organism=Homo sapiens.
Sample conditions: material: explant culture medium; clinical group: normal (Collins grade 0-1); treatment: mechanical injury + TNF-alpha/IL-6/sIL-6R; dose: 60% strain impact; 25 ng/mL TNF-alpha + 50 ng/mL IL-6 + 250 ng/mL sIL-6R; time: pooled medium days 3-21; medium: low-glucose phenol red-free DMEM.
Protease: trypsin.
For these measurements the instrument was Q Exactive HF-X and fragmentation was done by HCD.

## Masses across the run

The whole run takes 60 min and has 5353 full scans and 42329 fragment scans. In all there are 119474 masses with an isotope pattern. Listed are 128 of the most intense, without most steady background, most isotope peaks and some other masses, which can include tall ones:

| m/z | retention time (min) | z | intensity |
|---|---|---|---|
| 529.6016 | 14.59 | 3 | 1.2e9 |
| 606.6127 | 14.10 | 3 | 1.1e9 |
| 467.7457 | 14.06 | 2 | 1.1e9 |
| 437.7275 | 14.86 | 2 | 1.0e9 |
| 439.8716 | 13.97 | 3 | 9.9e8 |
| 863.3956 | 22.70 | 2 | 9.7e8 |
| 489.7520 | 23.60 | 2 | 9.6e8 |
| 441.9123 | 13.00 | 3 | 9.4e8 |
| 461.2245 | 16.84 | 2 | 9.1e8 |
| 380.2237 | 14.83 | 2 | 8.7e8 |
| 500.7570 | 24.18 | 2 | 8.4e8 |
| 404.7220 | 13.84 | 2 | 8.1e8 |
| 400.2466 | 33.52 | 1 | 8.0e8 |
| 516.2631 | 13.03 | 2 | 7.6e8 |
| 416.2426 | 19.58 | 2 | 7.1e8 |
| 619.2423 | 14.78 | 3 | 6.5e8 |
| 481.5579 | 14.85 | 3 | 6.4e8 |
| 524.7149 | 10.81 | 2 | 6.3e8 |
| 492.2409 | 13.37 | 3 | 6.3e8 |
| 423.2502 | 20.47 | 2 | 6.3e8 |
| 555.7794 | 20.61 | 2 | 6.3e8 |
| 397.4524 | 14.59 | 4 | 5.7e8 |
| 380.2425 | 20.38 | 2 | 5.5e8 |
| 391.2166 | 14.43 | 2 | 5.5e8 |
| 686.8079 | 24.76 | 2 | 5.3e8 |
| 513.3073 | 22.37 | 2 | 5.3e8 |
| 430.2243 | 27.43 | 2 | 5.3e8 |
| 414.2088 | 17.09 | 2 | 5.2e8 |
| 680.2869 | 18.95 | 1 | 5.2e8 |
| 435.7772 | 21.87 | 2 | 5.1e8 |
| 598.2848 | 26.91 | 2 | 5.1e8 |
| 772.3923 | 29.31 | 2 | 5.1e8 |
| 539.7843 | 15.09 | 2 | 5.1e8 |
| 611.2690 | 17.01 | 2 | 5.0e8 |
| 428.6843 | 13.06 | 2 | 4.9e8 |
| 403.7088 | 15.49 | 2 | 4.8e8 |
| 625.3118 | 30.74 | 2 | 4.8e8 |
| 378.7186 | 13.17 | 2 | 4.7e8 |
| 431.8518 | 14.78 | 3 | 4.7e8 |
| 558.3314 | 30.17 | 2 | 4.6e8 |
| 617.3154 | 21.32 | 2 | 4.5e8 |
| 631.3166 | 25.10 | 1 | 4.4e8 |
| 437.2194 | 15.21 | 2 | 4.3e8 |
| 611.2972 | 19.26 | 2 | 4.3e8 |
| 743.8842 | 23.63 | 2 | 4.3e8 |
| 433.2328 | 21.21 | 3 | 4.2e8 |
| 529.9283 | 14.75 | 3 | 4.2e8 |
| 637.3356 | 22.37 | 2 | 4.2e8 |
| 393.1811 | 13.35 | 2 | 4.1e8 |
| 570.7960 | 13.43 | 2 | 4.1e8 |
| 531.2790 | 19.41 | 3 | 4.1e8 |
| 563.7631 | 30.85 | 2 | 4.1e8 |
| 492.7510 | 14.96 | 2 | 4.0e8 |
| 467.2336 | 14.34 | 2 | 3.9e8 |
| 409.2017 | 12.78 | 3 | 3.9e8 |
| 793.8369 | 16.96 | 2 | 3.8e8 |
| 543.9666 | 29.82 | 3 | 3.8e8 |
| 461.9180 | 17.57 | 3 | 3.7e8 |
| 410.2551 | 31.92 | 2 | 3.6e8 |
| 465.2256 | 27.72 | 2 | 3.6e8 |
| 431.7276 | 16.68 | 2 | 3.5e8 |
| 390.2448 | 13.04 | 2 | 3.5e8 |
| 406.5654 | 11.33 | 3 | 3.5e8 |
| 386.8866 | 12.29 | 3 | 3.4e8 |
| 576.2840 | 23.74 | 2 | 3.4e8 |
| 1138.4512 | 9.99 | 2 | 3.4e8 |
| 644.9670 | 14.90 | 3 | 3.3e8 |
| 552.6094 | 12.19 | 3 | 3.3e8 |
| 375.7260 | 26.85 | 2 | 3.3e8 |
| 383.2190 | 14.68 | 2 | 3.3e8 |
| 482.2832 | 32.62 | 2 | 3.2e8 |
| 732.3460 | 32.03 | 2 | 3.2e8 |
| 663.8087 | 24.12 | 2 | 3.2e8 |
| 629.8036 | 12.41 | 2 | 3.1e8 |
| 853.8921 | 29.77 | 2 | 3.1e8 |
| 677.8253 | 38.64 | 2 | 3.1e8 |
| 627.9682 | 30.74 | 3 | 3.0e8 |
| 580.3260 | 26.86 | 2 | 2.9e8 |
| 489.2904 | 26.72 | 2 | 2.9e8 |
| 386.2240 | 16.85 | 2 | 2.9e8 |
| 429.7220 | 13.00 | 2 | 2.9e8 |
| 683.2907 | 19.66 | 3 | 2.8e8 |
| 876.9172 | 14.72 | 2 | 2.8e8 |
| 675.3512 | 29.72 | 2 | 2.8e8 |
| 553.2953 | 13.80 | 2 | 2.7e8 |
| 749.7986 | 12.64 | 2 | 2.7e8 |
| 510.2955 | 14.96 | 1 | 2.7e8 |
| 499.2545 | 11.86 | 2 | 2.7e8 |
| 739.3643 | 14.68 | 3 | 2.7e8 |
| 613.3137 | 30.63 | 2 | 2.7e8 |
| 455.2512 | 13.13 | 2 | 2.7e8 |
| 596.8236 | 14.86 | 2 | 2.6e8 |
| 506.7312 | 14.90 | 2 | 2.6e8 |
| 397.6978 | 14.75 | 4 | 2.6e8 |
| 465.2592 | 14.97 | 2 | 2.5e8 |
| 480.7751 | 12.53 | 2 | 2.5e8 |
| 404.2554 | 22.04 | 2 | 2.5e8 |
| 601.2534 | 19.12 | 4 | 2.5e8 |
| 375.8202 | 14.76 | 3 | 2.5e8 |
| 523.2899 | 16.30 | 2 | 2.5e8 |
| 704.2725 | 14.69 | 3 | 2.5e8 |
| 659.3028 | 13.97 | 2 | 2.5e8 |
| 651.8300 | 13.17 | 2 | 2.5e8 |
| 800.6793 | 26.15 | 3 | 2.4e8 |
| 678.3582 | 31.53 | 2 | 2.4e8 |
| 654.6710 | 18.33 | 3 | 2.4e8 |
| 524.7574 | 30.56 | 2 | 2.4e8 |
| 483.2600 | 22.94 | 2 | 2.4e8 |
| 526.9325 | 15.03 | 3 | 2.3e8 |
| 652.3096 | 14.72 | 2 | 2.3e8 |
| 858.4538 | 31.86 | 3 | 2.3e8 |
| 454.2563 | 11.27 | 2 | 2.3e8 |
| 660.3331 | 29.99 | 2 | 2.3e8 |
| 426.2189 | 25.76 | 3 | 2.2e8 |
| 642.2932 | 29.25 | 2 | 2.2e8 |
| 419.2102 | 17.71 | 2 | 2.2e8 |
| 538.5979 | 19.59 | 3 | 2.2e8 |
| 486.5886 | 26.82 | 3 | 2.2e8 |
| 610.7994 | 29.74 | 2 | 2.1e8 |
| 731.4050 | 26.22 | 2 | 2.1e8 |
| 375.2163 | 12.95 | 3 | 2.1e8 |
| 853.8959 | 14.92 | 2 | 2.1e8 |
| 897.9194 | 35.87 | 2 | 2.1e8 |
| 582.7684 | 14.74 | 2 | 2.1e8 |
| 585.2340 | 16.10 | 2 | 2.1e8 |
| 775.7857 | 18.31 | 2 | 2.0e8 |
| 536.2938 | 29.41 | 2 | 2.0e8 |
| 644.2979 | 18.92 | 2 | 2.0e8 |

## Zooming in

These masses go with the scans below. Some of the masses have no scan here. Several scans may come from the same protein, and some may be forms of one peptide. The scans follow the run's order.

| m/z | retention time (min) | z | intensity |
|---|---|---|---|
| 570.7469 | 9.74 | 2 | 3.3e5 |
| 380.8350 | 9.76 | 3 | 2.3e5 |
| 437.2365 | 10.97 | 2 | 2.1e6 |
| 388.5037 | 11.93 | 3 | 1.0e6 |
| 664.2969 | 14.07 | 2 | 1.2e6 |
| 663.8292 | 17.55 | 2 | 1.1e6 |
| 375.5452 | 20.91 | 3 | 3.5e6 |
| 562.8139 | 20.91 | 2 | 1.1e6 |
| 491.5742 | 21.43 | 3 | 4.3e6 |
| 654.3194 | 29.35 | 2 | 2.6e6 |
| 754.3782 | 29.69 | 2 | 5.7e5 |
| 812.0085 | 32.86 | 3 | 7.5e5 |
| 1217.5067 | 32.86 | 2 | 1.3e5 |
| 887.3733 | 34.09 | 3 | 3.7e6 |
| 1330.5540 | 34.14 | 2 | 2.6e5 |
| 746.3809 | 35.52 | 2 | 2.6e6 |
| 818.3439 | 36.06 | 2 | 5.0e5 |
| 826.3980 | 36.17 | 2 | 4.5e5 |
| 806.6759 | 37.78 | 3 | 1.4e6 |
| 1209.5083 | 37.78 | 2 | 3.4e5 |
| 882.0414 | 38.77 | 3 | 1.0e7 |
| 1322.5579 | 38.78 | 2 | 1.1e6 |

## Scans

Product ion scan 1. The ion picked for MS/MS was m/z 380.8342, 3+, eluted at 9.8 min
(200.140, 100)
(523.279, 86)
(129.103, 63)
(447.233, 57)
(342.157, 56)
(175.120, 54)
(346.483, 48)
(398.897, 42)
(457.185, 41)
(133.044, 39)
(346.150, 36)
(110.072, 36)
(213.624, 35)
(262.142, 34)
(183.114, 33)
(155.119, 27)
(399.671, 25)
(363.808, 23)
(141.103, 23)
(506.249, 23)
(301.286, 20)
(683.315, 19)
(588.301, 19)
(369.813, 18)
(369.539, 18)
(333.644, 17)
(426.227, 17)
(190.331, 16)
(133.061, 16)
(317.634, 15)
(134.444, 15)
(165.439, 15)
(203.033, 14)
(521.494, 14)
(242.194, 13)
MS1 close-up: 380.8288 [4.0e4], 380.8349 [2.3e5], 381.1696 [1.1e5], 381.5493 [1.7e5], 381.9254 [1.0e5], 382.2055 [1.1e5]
Likeliest peptide: NIDDC(cam)PNHR (confidence 0.99)
Protein: Neurogenic locus notch homolog protein 2 (NOTCH2, Q04721)
Fragment ions: 175.12 y1 +R, 426.23 y3 +NH, 523.28 y4 +P, 262.14 y4++, 683.32 y5 +C(cam), 342.16 y5++, 399.67 y6++ +D, 457.19 y7++ +D, 506.25 y4-NH3, 333.64 y5-NH3++, 200.14 a2, 110.07 immonium H, 133.04 immonium C(cam)

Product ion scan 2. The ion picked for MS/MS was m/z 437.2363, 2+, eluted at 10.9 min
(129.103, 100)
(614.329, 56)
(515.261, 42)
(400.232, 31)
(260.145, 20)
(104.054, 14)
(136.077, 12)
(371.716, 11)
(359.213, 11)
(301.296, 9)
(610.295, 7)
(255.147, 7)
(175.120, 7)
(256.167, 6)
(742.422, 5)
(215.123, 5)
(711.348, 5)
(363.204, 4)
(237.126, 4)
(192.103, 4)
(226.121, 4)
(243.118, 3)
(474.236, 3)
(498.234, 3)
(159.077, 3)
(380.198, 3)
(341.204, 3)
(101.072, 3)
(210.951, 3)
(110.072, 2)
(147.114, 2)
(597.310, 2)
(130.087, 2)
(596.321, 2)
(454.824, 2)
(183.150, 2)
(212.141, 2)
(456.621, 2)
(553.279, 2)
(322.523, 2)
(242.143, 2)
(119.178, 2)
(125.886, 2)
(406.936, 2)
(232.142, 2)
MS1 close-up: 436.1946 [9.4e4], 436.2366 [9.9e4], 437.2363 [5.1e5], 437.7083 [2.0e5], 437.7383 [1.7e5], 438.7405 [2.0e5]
Likeliest peptide: MKVN(deam)GAPR (confidence 0.99)
Protein: Insulin-like growth factor-binding protein 4 (IGFBP4, P22692)
Fragment ions: 175.12 y1 +R, 400.23 y4 +GAP, 515.26 y5 +N(deam), 614.33 y6 +V, 742.42 y7 +K, 371.72 y7++, 260.15 b2 +MK, 359.21 b3 +V, 474.24 b4 +N(deam), 255.15 y2-NH3, 498.23 y5-NH3, 363.20 y7-NH3++, 243.12 b2-NH3, 341.20 b3-H2O, 226.12 internal GAP, 104.05 immonium M

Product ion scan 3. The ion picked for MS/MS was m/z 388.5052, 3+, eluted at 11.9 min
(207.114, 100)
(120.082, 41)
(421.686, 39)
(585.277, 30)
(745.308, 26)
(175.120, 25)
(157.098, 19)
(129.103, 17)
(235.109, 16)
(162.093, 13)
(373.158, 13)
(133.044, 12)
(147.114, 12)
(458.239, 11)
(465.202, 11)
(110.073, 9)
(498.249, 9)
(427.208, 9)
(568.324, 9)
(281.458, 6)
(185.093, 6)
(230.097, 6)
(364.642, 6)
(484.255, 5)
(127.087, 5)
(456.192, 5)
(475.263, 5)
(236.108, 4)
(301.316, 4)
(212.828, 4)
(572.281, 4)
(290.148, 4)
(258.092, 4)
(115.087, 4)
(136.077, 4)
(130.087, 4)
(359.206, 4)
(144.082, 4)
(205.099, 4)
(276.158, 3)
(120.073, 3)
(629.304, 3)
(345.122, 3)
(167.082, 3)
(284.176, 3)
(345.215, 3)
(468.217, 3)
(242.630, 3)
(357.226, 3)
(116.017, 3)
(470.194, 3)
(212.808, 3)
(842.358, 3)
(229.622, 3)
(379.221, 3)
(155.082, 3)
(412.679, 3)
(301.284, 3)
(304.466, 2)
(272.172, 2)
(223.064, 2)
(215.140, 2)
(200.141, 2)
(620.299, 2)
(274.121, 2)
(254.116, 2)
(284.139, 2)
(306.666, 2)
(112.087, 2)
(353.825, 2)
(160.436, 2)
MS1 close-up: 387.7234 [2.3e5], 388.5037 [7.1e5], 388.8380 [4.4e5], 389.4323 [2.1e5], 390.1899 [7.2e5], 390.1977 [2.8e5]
Likeliest peptide: SFSPC(cam)SAHDR (confidence 0.99)
Protein: Insulin-like growth factor-binding protein 4 (IGFBP4, P22692)
Fragment ions: 175.12 y1 +R, 290.15 y2 +D, 427.21 y3 +H, 498.25 y4 +A, 585.28 y5 +S, 745.31 y6 +C(cam), 373.16 y6++, 842.36 y7 +P, 421.69 y7++, 281.46 y7+++, 465.20 y8++ +S, 235.11 b2 +SF, 284.14 y5-H2O++, 364.64 y6-NH3++, 412.68 y7-H2O++, 456.19 y8-H2O++, 207.11 a2, 157.10 internal SP-CO, 167.08 internal SP-H2O, 185.09 internal SP, 230.10 internal PC(cam)-CO, 258.09 internal PC(cam), 345.12 internal SPC(cam), 110.07 immonium H, 112.09 immonium R-NH3, 120.08 immonium F, 133.04 immonium C(cam)

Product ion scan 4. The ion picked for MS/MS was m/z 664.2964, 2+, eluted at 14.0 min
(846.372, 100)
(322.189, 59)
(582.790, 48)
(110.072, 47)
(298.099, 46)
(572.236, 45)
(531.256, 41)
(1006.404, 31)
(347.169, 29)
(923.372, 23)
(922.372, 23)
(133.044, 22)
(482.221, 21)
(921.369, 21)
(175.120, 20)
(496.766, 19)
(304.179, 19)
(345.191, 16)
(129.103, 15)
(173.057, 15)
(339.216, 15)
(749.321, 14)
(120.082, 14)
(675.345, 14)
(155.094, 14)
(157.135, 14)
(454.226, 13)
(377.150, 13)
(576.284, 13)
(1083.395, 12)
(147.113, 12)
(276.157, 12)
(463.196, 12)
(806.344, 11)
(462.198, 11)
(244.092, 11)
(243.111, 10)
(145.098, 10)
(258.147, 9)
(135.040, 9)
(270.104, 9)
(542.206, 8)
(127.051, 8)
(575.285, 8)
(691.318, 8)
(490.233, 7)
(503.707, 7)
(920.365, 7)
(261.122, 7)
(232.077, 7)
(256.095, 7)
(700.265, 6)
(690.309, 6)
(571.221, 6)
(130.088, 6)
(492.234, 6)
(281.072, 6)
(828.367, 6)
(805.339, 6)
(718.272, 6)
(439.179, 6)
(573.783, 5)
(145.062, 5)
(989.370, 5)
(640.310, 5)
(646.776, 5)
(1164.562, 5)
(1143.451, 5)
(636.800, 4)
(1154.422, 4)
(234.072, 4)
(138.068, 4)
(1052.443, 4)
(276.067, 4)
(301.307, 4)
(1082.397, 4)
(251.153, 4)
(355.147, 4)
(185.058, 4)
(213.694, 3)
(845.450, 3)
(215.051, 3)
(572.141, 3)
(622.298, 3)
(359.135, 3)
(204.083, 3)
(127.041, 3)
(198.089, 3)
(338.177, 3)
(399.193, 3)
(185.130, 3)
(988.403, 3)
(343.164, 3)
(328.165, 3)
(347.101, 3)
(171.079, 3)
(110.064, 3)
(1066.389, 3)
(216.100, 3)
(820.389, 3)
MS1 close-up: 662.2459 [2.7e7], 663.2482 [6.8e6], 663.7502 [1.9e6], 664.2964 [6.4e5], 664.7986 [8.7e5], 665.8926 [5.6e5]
Likeliest peptide: AIHC(cam)PPC(cam)SEEK (confidence 0.99)
Protein: Insulin-like growth factor-binding protein 4 (IGFBP4, P22692)
Fragment ions: 147.11 y1 +K, 276.16 y2 +E, 492.23 y4 +SE, 749.32 y6 +PC(cam), 846.37 y7 +P, 1006.40 y8 +C(cam), 503.71 y8++, 1143.45 y9 +H, 572.24 y9++, 185.13 b2 +AI, 322.19 b3 +H, 482.22 b4 +C(cam), 462.20 b8++, 1052.44 b9 +E, 129.10 y1-H2O, 130.09 y1-NH3, 258.15 y2-H2O, 828.37 y7-H2O, 988.40 y8-H2O, 989.37 y8-NH3, 304.18 b3-H2O, 157.14 a2, 454.23 a4, 355.15 internal C(cam)PP, 571.22 internal PPC(cam)SE, 700.27 internal PPC(cam)SEE, 110.07 immonium H, 133.04 immonium C(cam)

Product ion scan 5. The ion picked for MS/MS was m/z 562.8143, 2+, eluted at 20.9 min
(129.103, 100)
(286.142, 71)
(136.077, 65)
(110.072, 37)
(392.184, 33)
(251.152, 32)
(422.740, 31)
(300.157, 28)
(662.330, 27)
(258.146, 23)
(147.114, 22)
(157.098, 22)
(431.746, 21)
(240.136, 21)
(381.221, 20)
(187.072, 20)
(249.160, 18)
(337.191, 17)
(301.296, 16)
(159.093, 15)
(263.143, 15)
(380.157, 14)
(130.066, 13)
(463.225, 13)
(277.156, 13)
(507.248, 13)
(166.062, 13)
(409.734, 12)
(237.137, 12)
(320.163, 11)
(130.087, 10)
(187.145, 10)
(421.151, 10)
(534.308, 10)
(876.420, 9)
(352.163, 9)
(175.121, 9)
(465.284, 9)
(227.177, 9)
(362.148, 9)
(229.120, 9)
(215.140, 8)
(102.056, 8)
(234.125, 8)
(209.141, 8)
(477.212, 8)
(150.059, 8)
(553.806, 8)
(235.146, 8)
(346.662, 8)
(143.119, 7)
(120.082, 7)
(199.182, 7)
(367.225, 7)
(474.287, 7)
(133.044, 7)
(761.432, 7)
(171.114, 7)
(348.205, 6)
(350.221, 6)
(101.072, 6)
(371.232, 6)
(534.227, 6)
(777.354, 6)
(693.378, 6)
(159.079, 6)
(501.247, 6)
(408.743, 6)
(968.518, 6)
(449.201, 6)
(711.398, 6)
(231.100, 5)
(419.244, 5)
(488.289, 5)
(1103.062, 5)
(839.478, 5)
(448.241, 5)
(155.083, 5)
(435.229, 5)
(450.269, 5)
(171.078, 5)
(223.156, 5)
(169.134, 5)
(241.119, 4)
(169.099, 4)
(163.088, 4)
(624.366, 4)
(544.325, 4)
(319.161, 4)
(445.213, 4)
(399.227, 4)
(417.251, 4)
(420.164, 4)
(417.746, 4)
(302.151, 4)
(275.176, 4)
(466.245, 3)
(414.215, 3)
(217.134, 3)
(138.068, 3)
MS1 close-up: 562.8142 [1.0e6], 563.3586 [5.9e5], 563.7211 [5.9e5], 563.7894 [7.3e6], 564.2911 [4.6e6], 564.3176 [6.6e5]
Likeliest peptide: GVEKPLHTLM (confidence 0.99)
Protein: Insulin-like growth factor-binding protein 4 (IGFBP4, P22692)
Fragment ions: 150.06 y1 +M, 263.14 y2 +L, 501.25 y4 +HT, 711.40 y6 +PL, 839.48 y7 +K, 968.52 y8 +E, 534.31 y9++ +V, 157.10 b2 +GV, 286.14 b3 +E, 624.37 b6 +KPL, 761.43 b7 +H, 381.22 b7++, 431.75 b8++ +T, 488.29 b9++ +L, 693.38 y6-H2O, 422.74 b8-H2O++, 129.10 a2, 258.15 a3, 553.81 p-H2O++, 348.21 internal PLH, 465.28 internal LHTL, 102.06 immonium E, 110.07 immonium H

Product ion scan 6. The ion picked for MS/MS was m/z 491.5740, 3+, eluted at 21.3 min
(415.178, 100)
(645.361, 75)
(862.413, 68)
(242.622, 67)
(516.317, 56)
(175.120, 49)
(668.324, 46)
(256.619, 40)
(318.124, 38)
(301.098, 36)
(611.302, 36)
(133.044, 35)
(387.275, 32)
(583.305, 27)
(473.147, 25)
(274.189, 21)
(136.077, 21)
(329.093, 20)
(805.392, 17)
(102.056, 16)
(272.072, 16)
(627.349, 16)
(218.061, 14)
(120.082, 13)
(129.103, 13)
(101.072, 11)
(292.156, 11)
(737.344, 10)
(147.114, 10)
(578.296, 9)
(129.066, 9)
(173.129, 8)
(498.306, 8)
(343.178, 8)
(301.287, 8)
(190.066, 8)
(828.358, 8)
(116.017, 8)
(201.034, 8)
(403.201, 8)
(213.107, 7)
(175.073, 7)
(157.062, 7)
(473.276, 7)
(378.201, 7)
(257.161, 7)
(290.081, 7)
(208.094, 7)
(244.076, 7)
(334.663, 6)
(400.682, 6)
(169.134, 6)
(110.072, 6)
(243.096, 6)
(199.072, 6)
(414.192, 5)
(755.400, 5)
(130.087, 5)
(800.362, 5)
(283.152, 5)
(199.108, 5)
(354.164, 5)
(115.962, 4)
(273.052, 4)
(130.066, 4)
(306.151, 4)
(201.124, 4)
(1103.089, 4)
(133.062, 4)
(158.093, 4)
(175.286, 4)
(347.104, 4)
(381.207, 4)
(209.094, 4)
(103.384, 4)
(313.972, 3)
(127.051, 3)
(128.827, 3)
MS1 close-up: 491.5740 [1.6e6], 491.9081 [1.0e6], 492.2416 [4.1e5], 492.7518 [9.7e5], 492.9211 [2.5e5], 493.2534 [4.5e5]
Likeliest peptide: C(cam)R(cit)PPVGC(cam)EELVR (confidence 0.90)
Protein: Insulin-like growth factor-binding protein 4 (IGFBP4, P22692)
Fragment ions: 175.12 y1 +R, 274.19 y2 +V, 387.28 y3 +L, 516.32 y4 +E, 645.36 y5 +E, 805.39 y6 +C(cam), 403.20 y6++, 862.41 y7 +G, 578.30 y10++ +PPV, 318.12 b2 +C(cam)R(cit), 415.18 b3 +P, 208.09 b3++, 256.62 b4++ +P, 611.30 b5 +V, 306.15 b5++, 668.32 b6 +G, 334.66 b6++, 828.36 b7 +C(cam), 158.09 y1-NH3, 257.16 y2-NH3, 498.31 y4-H2O, 627.35 y5-H2O, 301.10 b2-NH3, 133.04 a1, 583.31 a5, 800.36 a7, 190.07 internal GC(cam)-CO, 218.06 internal GC(cam), 272.07 internal C(cam)E-H2O, 290.08 internal C(cam)E, 329.09 internal GC(cam)E-H2O, 347.10 internal GC(cam)E, 102.06 immonium E

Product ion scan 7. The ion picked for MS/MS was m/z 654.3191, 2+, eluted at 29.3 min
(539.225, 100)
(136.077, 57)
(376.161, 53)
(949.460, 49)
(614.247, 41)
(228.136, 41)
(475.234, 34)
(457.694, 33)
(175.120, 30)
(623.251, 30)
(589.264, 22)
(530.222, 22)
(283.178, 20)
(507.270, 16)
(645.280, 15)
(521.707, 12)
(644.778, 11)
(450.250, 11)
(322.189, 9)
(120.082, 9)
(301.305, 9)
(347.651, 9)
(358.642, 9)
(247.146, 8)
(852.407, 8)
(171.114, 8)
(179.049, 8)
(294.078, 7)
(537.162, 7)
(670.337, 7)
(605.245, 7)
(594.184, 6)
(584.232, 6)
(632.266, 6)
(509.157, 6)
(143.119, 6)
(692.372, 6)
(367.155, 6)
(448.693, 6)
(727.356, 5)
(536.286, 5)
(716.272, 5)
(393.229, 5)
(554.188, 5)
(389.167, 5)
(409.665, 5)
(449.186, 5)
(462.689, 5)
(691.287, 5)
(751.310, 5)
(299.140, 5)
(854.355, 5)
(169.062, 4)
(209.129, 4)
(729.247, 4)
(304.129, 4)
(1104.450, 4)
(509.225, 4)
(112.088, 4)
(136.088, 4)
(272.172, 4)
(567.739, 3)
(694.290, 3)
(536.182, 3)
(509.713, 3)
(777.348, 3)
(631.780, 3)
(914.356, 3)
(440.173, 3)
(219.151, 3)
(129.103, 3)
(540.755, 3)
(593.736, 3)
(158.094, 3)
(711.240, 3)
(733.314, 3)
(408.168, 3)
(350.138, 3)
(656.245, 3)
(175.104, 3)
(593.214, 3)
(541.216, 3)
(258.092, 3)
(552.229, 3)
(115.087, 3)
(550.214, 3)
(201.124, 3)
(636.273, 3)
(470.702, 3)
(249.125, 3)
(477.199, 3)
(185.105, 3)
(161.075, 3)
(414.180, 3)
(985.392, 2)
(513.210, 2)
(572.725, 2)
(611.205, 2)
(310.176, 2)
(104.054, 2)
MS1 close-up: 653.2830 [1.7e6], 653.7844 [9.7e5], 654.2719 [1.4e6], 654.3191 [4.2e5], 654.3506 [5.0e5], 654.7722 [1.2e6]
Likeliest peptide: GLGMPC(cam)GVYTPR (confidence 0.99)
Protein: Insulin-like growth factor-binding protein 4 (IGFBP4, P22692)
Fragment ions: 175.12 y1 +R, 272.17 y2 +P, 536.29 y4 +YT, 692.37 y6 +GV, 852.41 y7 +C(cam), 949.46 y8 +P, 475.23 y8++, 540.76 y9++ +M, 171.11 b2 +GL, 228.14 b3 +G, 158.09 y1-NH3, 143.12 a2, 414.18 internal PC(cam)GV, 104.05 immonium M, 112.09 immonium R-NH3, 136.08 immonium Y

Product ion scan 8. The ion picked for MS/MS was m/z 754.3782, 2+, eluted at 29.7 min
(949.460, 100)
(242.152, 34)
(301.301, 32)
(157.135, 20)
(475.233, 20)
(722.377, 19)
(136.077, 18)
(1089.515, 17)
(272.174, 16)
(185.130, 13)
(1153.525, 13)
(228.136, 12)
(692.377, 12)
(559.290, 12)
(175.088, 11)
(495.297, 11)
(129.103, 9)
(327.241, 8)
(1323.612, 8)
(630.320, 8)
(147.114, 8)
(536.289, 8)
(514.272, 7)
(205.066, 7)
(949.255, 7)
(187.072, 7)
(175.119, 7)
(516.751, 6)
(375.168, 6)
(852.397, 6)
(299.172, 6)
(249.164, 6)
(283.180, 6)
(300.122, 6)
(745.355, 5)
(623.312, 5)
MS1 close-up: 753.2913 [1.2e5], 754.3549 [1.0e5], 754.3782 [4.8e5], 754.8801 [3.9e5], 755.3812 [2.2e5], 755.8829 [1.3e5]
Against scan 7, the neutral mass is about 200.12 Da heavier. Recurring here: scan 7's y1, y2, y4, y6, y7, y8 and y8++.
Likeliest peptide: ALGLGM(ox)PC(cam)GVYTPR (confidence 0.99)
Protein: Insulin-like growth factor-binding protein 4 (IGFBP4, P22692)
Fragment ions: 175.12 y1 +R, 272.17 y2 +P, 536.29 y4 +YT, 692.38 y6 +GV, 852.40 y7 +C(cam), 949.46 y8 +P, 475.23 y8++, 1153.53 y10 +GM(ox), 1323.61 y12 +GL, 185.13 b2 +AL, 242.15 b3 +G, 559.29 b6 +LGM(ox), 1089.52 y10-CH4SO, 495.30 b6-CH4SO, 157.14 a2, 722.38 p-CH4SO++, 745.36 p-H2O++, 205.07 internal GM(ox), 228.14 internal GLG, 136.08 immonium Y

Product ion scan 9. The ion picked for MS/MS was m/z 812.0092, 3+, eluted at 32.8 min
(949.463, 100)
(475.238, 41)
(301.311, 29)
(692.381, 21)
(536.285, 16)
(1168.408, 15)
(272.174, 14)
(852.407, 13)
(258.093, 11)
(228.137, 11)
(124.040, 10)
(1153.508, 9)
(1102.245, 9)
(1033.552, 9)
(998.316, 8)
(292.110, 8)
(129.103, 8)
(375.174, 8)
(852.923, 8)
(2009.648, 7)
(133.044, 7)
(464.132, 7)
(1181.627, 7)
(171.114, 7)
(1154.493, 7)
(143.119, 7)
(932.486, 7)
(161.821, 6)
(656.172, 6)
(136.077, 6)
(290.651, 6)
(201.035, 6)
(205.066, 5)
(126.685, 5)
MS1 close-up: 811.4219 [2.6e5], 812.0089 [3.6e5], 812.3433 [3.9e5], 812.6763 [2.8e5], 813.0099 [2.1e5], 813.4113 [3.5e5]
Relative to scan 8, the neutral mass is about 926.26 Da heavier. Recurring here: scan 8's y2, y4, y6, y7, y8, y8++ and y10. Shifted by that mass: that scan's b3 to 1168.41 (b11 here).
Likeliest peptide: GC(cam)GC(cam)C(cam)ATC(cam)ALGLGM(ox)PC(cam)GVYTPR (confidence 0.90)
Protein: Insulin-like growth factor-binding protein 4 (IGFBP4, P22692)
Fragment ions: 272.17 y2 +PR, 536.29 y4 +YT, 692.38 y6 +GV, 852.41 y7 +C(cam), 949.46 y8 +P, 475.24 y8++, 1153.51 y10 +GM(ox), 1168.41 b11, 143.12 internal LG-CO, 171.11 internal LG, 205.07 internal GM(ox), 228.14 internal GLG, 258.09 internal PC(cam), 375.17 internal GLGM(ox), 133.04 immonium C(cam), 136.08 immonium Y

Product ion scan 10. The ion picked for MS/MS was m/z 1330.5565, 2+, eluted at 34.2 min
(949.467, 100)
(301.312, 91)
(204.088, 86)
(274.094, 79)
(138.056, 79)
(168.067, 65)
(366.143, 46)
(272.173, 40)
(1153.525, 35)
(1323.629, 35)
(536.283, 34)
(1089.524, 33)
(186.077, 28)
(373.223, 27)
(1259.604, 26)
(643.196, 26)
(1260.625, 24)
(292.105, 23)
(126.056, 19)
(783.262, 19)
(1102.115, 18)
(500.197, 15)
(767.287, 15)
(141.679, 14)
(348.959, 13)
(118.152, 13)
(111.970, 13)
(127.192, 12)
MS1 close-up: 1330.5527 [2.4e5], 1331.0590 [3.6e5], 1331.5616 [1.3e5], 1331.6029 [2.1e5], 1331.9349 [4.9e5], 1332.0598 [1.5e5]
Against scan 9, this peptide measures about 226.09 Da heavier. Shared peaks include that scan's y2, y4, y8 and y10.
Likeliest peptide: EPGC(cam)GC(cam)C(cam)ATC(cam)ALGLGM(ox)PC(cam)GVYTPR (confidence 0.90)
Protein: Insulin-like growth factor-binding protein 4 (IGFBP4, P22692)
Fragment ions: 272.17 y2 +PR, 373.22 y3 +T, 536.28 y4 +Y, 949.47 y8, 1153.53 y10 +GM(ox), 1323.63 y12 +GL, 1089.52 y10-CH4SO, 643.20 b6-H2O

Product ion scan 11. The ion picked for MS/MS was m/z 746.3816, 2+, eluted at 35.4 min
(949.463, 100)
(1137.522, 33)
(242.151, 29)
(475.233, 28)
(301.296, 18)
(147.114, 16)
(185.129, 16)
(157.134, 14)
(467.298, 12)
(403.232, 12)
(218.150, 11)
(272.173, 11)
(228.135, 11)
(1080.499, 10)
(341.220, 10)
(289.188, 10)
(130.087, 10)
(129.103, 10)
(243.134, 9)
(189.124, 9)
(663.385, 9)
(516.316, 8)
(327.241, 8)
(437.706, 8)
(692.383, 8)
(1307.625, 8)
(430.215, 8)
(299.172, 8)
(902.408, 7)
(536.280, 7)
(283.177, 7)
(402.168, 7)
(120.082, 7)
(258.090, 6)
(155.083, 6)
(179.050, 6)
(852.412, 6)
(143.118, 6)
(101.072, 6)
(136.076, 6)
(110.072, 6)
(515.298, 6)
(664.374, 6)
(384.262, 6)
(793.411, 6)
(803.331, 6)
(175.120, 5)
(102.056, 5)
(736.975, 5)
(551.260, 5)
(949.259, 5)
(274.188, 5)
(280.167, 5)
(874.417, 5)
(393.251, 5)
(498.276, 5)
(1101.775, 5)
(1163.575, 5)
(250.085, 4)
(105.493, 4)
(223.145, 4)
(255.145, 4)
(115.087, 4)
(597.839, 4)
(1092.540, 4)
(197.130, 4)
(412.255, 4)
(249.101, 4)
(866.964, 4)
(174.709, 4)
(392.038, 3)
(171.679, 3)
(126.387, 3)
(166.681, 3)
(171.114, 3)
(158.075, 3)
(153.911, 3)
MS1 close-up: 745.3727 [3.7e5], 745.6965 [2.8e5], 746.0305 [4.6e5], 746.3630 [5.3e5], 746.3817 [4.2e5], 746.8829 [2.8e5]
Relative to scan 8, the neutral mass is about 15.99 Da lighter. Shared peaks include that scan's b3, y1, y2, y4, y6, y7, y8 and y8++. Moved by the same mass: scan 8's y10 to 1137.52, y12 to 1307.63.
Likeliest peptide: ALGLGMPC(cam)GVYTPR (confidence 0.99)
Protein: Insulin-like growth factor-binding protein 4 (IGFBP4, P22692)
Fragment ions: 175.12 y1 +R, 272.17 y2 +P, 536.28 y4 +YT, 692.38 y6 +GV, 852.41 y7 +C(cam), 949.46 y8 +P, 475.23 y8++, 1080.50 y9 +M, 1137.52 y10 +G, 1307.63 y12 +GL, 185.13 b2 +AL, 242.15 b3 +G, 412.26 b5 +LG, 255.15 y2-NH3, 157.13 a2, 384.26 a5, 143.12 internal LG-CO, 171.11 internal LG, 228.14 internal GLG, 258.09 internal PC(cam), 341.22 internal LGLG, 136.08 immonium Y

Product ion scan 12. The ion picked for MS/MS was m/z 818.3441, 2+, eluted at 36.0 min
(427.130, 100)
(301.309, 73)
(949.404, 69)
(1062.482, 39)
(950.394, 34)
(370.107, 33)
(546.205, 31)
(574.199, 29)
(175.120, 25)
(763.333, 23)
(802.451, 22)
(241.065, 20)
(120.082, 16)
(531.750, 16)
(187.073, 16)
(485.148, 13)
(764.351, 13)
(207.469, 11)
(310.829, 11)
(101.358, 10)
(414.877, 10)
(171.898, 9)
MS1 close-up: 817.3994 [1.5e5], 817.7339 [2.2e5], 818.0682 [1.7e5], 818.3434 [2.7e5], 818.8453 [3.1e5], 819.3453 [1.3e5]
Likeliest peptide: C(pyrocam)PEGFLGEYC(cam)QHR (confidence 0.75)
Protein: Neurogenic locus notch homolog protein 2 (NOTCH2, Q04721) (or a close relative), if the peptide is right
Fragment ions: 175.12 y1 +R, 763.33 y5, 949.40 y7 +GE, 1062.48 y8 +L, 531.75 y8++, 241.07 b2 +C(pyrocam)P, 370.11 b3 +E, 427.13 b4 +G, 574.20 b5 +F, 546.21 a5, 187.07 internal EG, 120.08 immonium F

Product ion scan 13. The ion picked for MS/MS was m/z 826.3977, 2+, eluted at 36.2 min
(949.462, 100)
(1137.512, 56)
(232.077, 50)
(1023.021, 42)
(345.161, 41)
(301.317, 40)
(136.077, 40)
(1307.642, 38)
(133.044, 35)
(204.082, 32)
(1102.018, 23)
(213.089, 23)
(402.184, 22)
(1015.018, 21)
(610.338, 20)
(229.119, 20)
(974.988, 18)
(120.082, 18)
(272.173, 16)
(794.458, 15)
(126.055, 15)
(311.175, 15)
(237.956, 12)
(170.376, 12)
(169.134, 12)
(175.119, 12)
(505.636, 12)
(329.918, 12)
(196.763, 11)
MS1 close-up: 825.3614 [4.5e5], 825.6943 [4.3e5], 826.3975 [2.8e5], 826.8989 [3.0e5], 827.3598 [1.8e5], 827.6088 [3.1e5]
Relative to scan 11, the neutral mass is about 160.03 Da heavier. Recurring here: that scan's y1, y2, y8 and y12. Moved by the same mass: that scan's b2 to 345.16 (b3 here), b3 to 402.18 (b4 here).
Likeliest peptide: C(cam)ALGLGMPC(cam)GVYTPR (confidence 0.99)
Protein: Insulin-like growth factor-binding protein 4 (IGFBP4, P22692)
Fragment ions: 175.12 y1 +R, 272.17 y2 +P, 949.46 y8, 1307.64 y12, 232.08 b2 +C(cam)A, 345.16 b3 +L, 402.18 b4 +G, 133.04 a1, 204.08 a2, 136.08 immonium Y

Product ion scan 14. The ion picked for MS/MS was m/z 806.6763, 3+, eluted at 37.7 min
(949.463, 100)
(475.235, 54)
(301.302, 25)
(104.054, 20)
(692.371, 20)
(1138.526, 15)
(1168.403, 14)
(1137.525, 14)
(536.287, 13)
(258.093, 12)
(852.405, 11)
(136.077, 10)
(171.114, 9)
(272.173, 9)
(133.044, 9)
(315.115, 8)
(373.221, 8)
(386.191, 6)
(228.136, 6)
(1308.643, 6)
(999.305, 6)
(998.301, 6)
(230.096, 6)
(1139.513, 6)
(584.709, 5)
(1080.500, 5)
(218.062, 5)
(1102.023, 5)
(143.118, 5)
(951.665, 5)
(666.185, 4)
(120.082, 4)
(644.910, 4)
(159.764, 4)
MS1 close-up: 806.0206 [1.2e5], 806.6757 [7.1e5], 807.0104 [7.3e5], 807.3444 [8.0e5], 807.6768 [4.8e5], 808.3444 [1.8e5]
Compared with scan 9, the neutral mass is about 16.00 Da lighter. Recurring here: scan 9's b11, y2, y4, y6, y7, y8 and y8++. Moved by the same mass: scan 9's y10 to 1137.53.
Likeliest peptide: GC(cam)GC(cam)C(cam)ATC(cam)ALGLGMPC(cam)GVYTPR (confidence 0.99)
Protein: Insulin-like growth factor-binding protein 4 (IGFBP4, P22692)
Fragment ions: 272.17 y2 +PR, 373.22 y3 +T, 536.29 y4 +Y, 692.37 y6 +GV, 852.41 y7 +C(cam), 949.46 y8 +P, 475.24 y8++, 1080.50 y9 +M, 1137.53 y10 +G, 218.06 b2 +GC(cam), 666.19 b6, 998.30 b9 +TC(cam)A, 1168.40 b11 +LG, 143.12 internal LG-CO, 171.11 internal LG, 228.14 internal GLG, 230.10 internal PC(cam)-CO, 258.09 internal PC(cam), 315.12 internal PC(cam)G, 104.05 immonium M, 133.04 immonium C(cam), 136.08 immonium Y, 999.31 b9 iso1, 1138.53 y10 iso1

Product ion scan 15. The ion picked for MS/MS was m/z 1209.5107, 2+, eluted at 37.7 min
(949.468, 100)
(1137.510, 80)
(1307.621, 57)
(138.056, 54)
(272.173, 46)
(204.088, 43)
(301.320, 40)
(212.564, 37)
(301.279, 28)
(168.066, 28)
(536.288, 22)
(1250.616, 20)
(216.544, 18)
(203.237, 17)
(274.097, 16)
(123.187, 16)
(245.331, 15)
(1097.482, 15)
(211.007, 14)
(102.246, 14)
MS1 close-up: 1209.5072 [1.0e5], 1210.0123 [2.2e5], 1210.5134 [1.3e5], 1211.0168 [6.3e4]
Same neutral mass as scan 14, in a different charge state and at about the same time. Shared peaks include that scan's y2, y4, y8 and y10.
Likeliest peptide: GC(cam)GC(cam)C(cam)ATC(cam)ALGLGMPC(cam)GVYTPR (confidence 0.90)
Protein: Insulin-like growth factor-binding protein 4 (IGFBP4, P22692)
Fragment ions: 272.17 y2 +PR, 536.29 y4 +YT, 949.47 y8, 1137.51 y10 +GM, 1250.62 y11 +L, 1307.62 y12 +G

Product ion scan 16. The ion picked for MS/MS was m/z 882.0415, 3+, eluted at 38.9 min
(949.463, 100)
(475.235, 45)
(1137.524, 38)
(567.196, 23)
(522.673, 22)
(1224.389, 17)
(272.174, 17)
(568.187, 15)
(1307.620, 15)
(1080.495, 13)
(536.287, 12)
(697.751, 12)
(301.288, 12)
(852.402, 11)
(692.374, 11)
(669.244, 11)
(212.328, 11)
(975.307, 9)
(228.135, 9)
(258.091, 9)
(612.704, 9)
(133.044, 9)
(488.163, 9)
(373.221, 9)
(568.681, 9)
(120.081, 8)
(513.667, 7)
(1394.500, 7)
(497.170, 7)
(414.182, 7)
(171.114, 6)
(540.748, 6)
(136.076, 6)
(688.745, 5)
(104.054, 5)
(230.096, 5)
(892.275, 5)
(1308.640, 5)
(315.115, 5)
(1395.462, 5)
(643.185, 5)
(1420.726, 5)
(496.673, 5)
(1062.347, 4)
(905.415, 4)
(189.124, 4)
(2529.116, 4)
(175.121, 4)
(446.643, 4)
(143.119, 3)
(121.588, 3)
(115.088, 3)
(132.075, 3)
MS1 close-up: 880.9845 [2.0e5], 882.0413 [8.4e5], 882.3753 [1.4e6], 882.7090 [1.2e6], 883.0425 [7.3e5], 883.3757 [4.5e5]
Against scan 10, this peptide measures about 16.00 Da lighter. Shared peaks include scan 10's y2, y3, y4 and y8. Moved by the same mass: scan 10's y10 to 1137.52, y12 to 1307.62.
Likeliest peptide: EPGC(cam)GC(cam)C(cam)ATC(cam)ALGLGMPC(cam)GVYTPR (confidence 0.98)
Protein: Insulin-like growth factor-binding protein 4 (IGFBP4, P22692)
Fragment ions: 175.12 y1 +R, 272.17 y2 +P, 373.22 y3 +T, 536.29 y4 +Y, 692.37 y6 +GV, 852.40 y7 +C(cam), 949.46 y8 +P, 475.24 y8++, 1080.50 y9 +M, 540.75 y9++, 1137.52 y10 +G, 1307.62 y12 +GL, 1420.73 y13 +L, 892.28 b8, 1224.39 b11 +TC(cam)A, 1394.50 b13 +LG, 643.19 b6-H2O, 975.31 b9-H2O, 143.12 internal LG-CO, 171.11 internal LG, 228.14 internal GLG, 230.10 internal PC(cam)-CO, 258.09 internal PC(cam), 315.12 internal PGC(cam), 414.18 internal PC(cam)GV, 104.05 immonium M, 133.04 immonium C(cam), 136.08 immonium Y

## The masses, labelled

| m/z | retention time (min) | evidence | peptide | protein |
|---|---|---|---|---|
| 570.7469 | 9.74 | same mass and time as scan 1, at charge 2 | NIDDC(cam)PNHR | NOTCH2 |
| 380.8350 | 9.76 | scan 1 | NIDDC(cam)PNHR | NOTCH2 |
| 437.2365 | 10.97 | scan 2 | MKVN(deam)GAPR | IGFBP4 |
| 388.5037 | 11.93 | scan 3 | SFSPC(cam)SAHDR | IGFBP4 |
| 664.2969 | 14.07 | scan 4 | AIHC(cam)PPC(cam)SEEK | IGFBP4 |
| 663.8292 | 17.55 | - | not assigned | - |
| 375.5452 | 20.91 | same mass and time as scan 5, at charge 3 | GVEKPLHTLM | IGFBP4 |
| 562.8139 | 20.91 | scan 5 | GVEKPLHTLM | IGFBP4 |
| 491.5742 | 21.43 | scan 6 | C(cam)R(cit)PPVGC(cam)EELVR | IGFBP4 |
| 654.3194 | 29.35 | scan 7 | GLGMPC(cam)GVYTPR | IGFBP4 |
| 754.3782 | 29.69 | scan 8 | ALGLGM(ox)PC(cam)GVYTPR | IGFBP4 |
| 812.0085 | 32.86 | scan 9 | GC(cam)GC(cam)C(cam)ATC(cam)ALGLGM(ox)PC(cam)GVYTPR | IGFBP4 |
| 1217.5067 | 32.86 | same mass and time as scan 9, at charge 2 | GC(cam)GC(cam)C(cam)ATC(cam)ALGLGM(ox)PC(cam)GVYTPR | IGFBP4 |
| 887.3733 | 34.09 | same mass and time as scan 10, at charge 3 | EPGC(cam)GC(cam)C(cam)ATC(cam)ALGLGM(ox)PC(cam)GVYTPR | IGFBP4 |
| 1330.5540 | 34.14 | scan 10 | EPGC(cam)GC(cam)C(cam)ATC(cam)ALGLGM(ox)PC(cam)GVYTPR | IGFBP4 |
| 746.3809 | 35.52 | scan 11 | ALGLGMPC(cam)GVYTPR | IGFBP4 |
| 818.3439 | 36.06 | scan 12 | C(pyrocam)PEGFLGEYC(cam)QHR (uncertain) | NOTCH2 (or a close relative), if the peptide is right |
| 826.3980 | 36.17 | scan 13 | C(cam)ALGLGMPC(cam)GVYTPR | IGFBP4 |
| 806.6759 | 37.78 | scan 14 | GC(cam)GC(cam)C(cam)ATC(cam)ALGLGMPC(cam)GVYTPR | IGFBP4 |
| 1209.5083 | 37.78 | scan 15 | GC(cam)GC(cam)C(cam)ATC(cam)ALGLGMPC(cam)GVYTPR | IGFBP4 |
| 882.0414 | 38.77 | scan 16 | EPGC(cam)GC(cam)C(cam)ATC(cam)ALGLGMPC(cam)GVYTPR | IGFBP4 |
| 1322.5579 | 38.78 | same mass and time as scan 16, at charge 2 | EPGC(cam)GC(cam)C(cam)ATC(cam)ALGLGMPC(cam)GVYTPR | IGFBP4 |

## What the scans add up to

- Scans 2, 3, 4, 5, 6, 7, 8, 9, 10, 11, 13, 14, 15 and 16: 10 peptides of Insulin-like growth factor-binding protein 4 (IGFBP4, P22692). These scans cover residues 24-34, 38-73, 85-94, 127-136 and 156-163 of its 258 residues.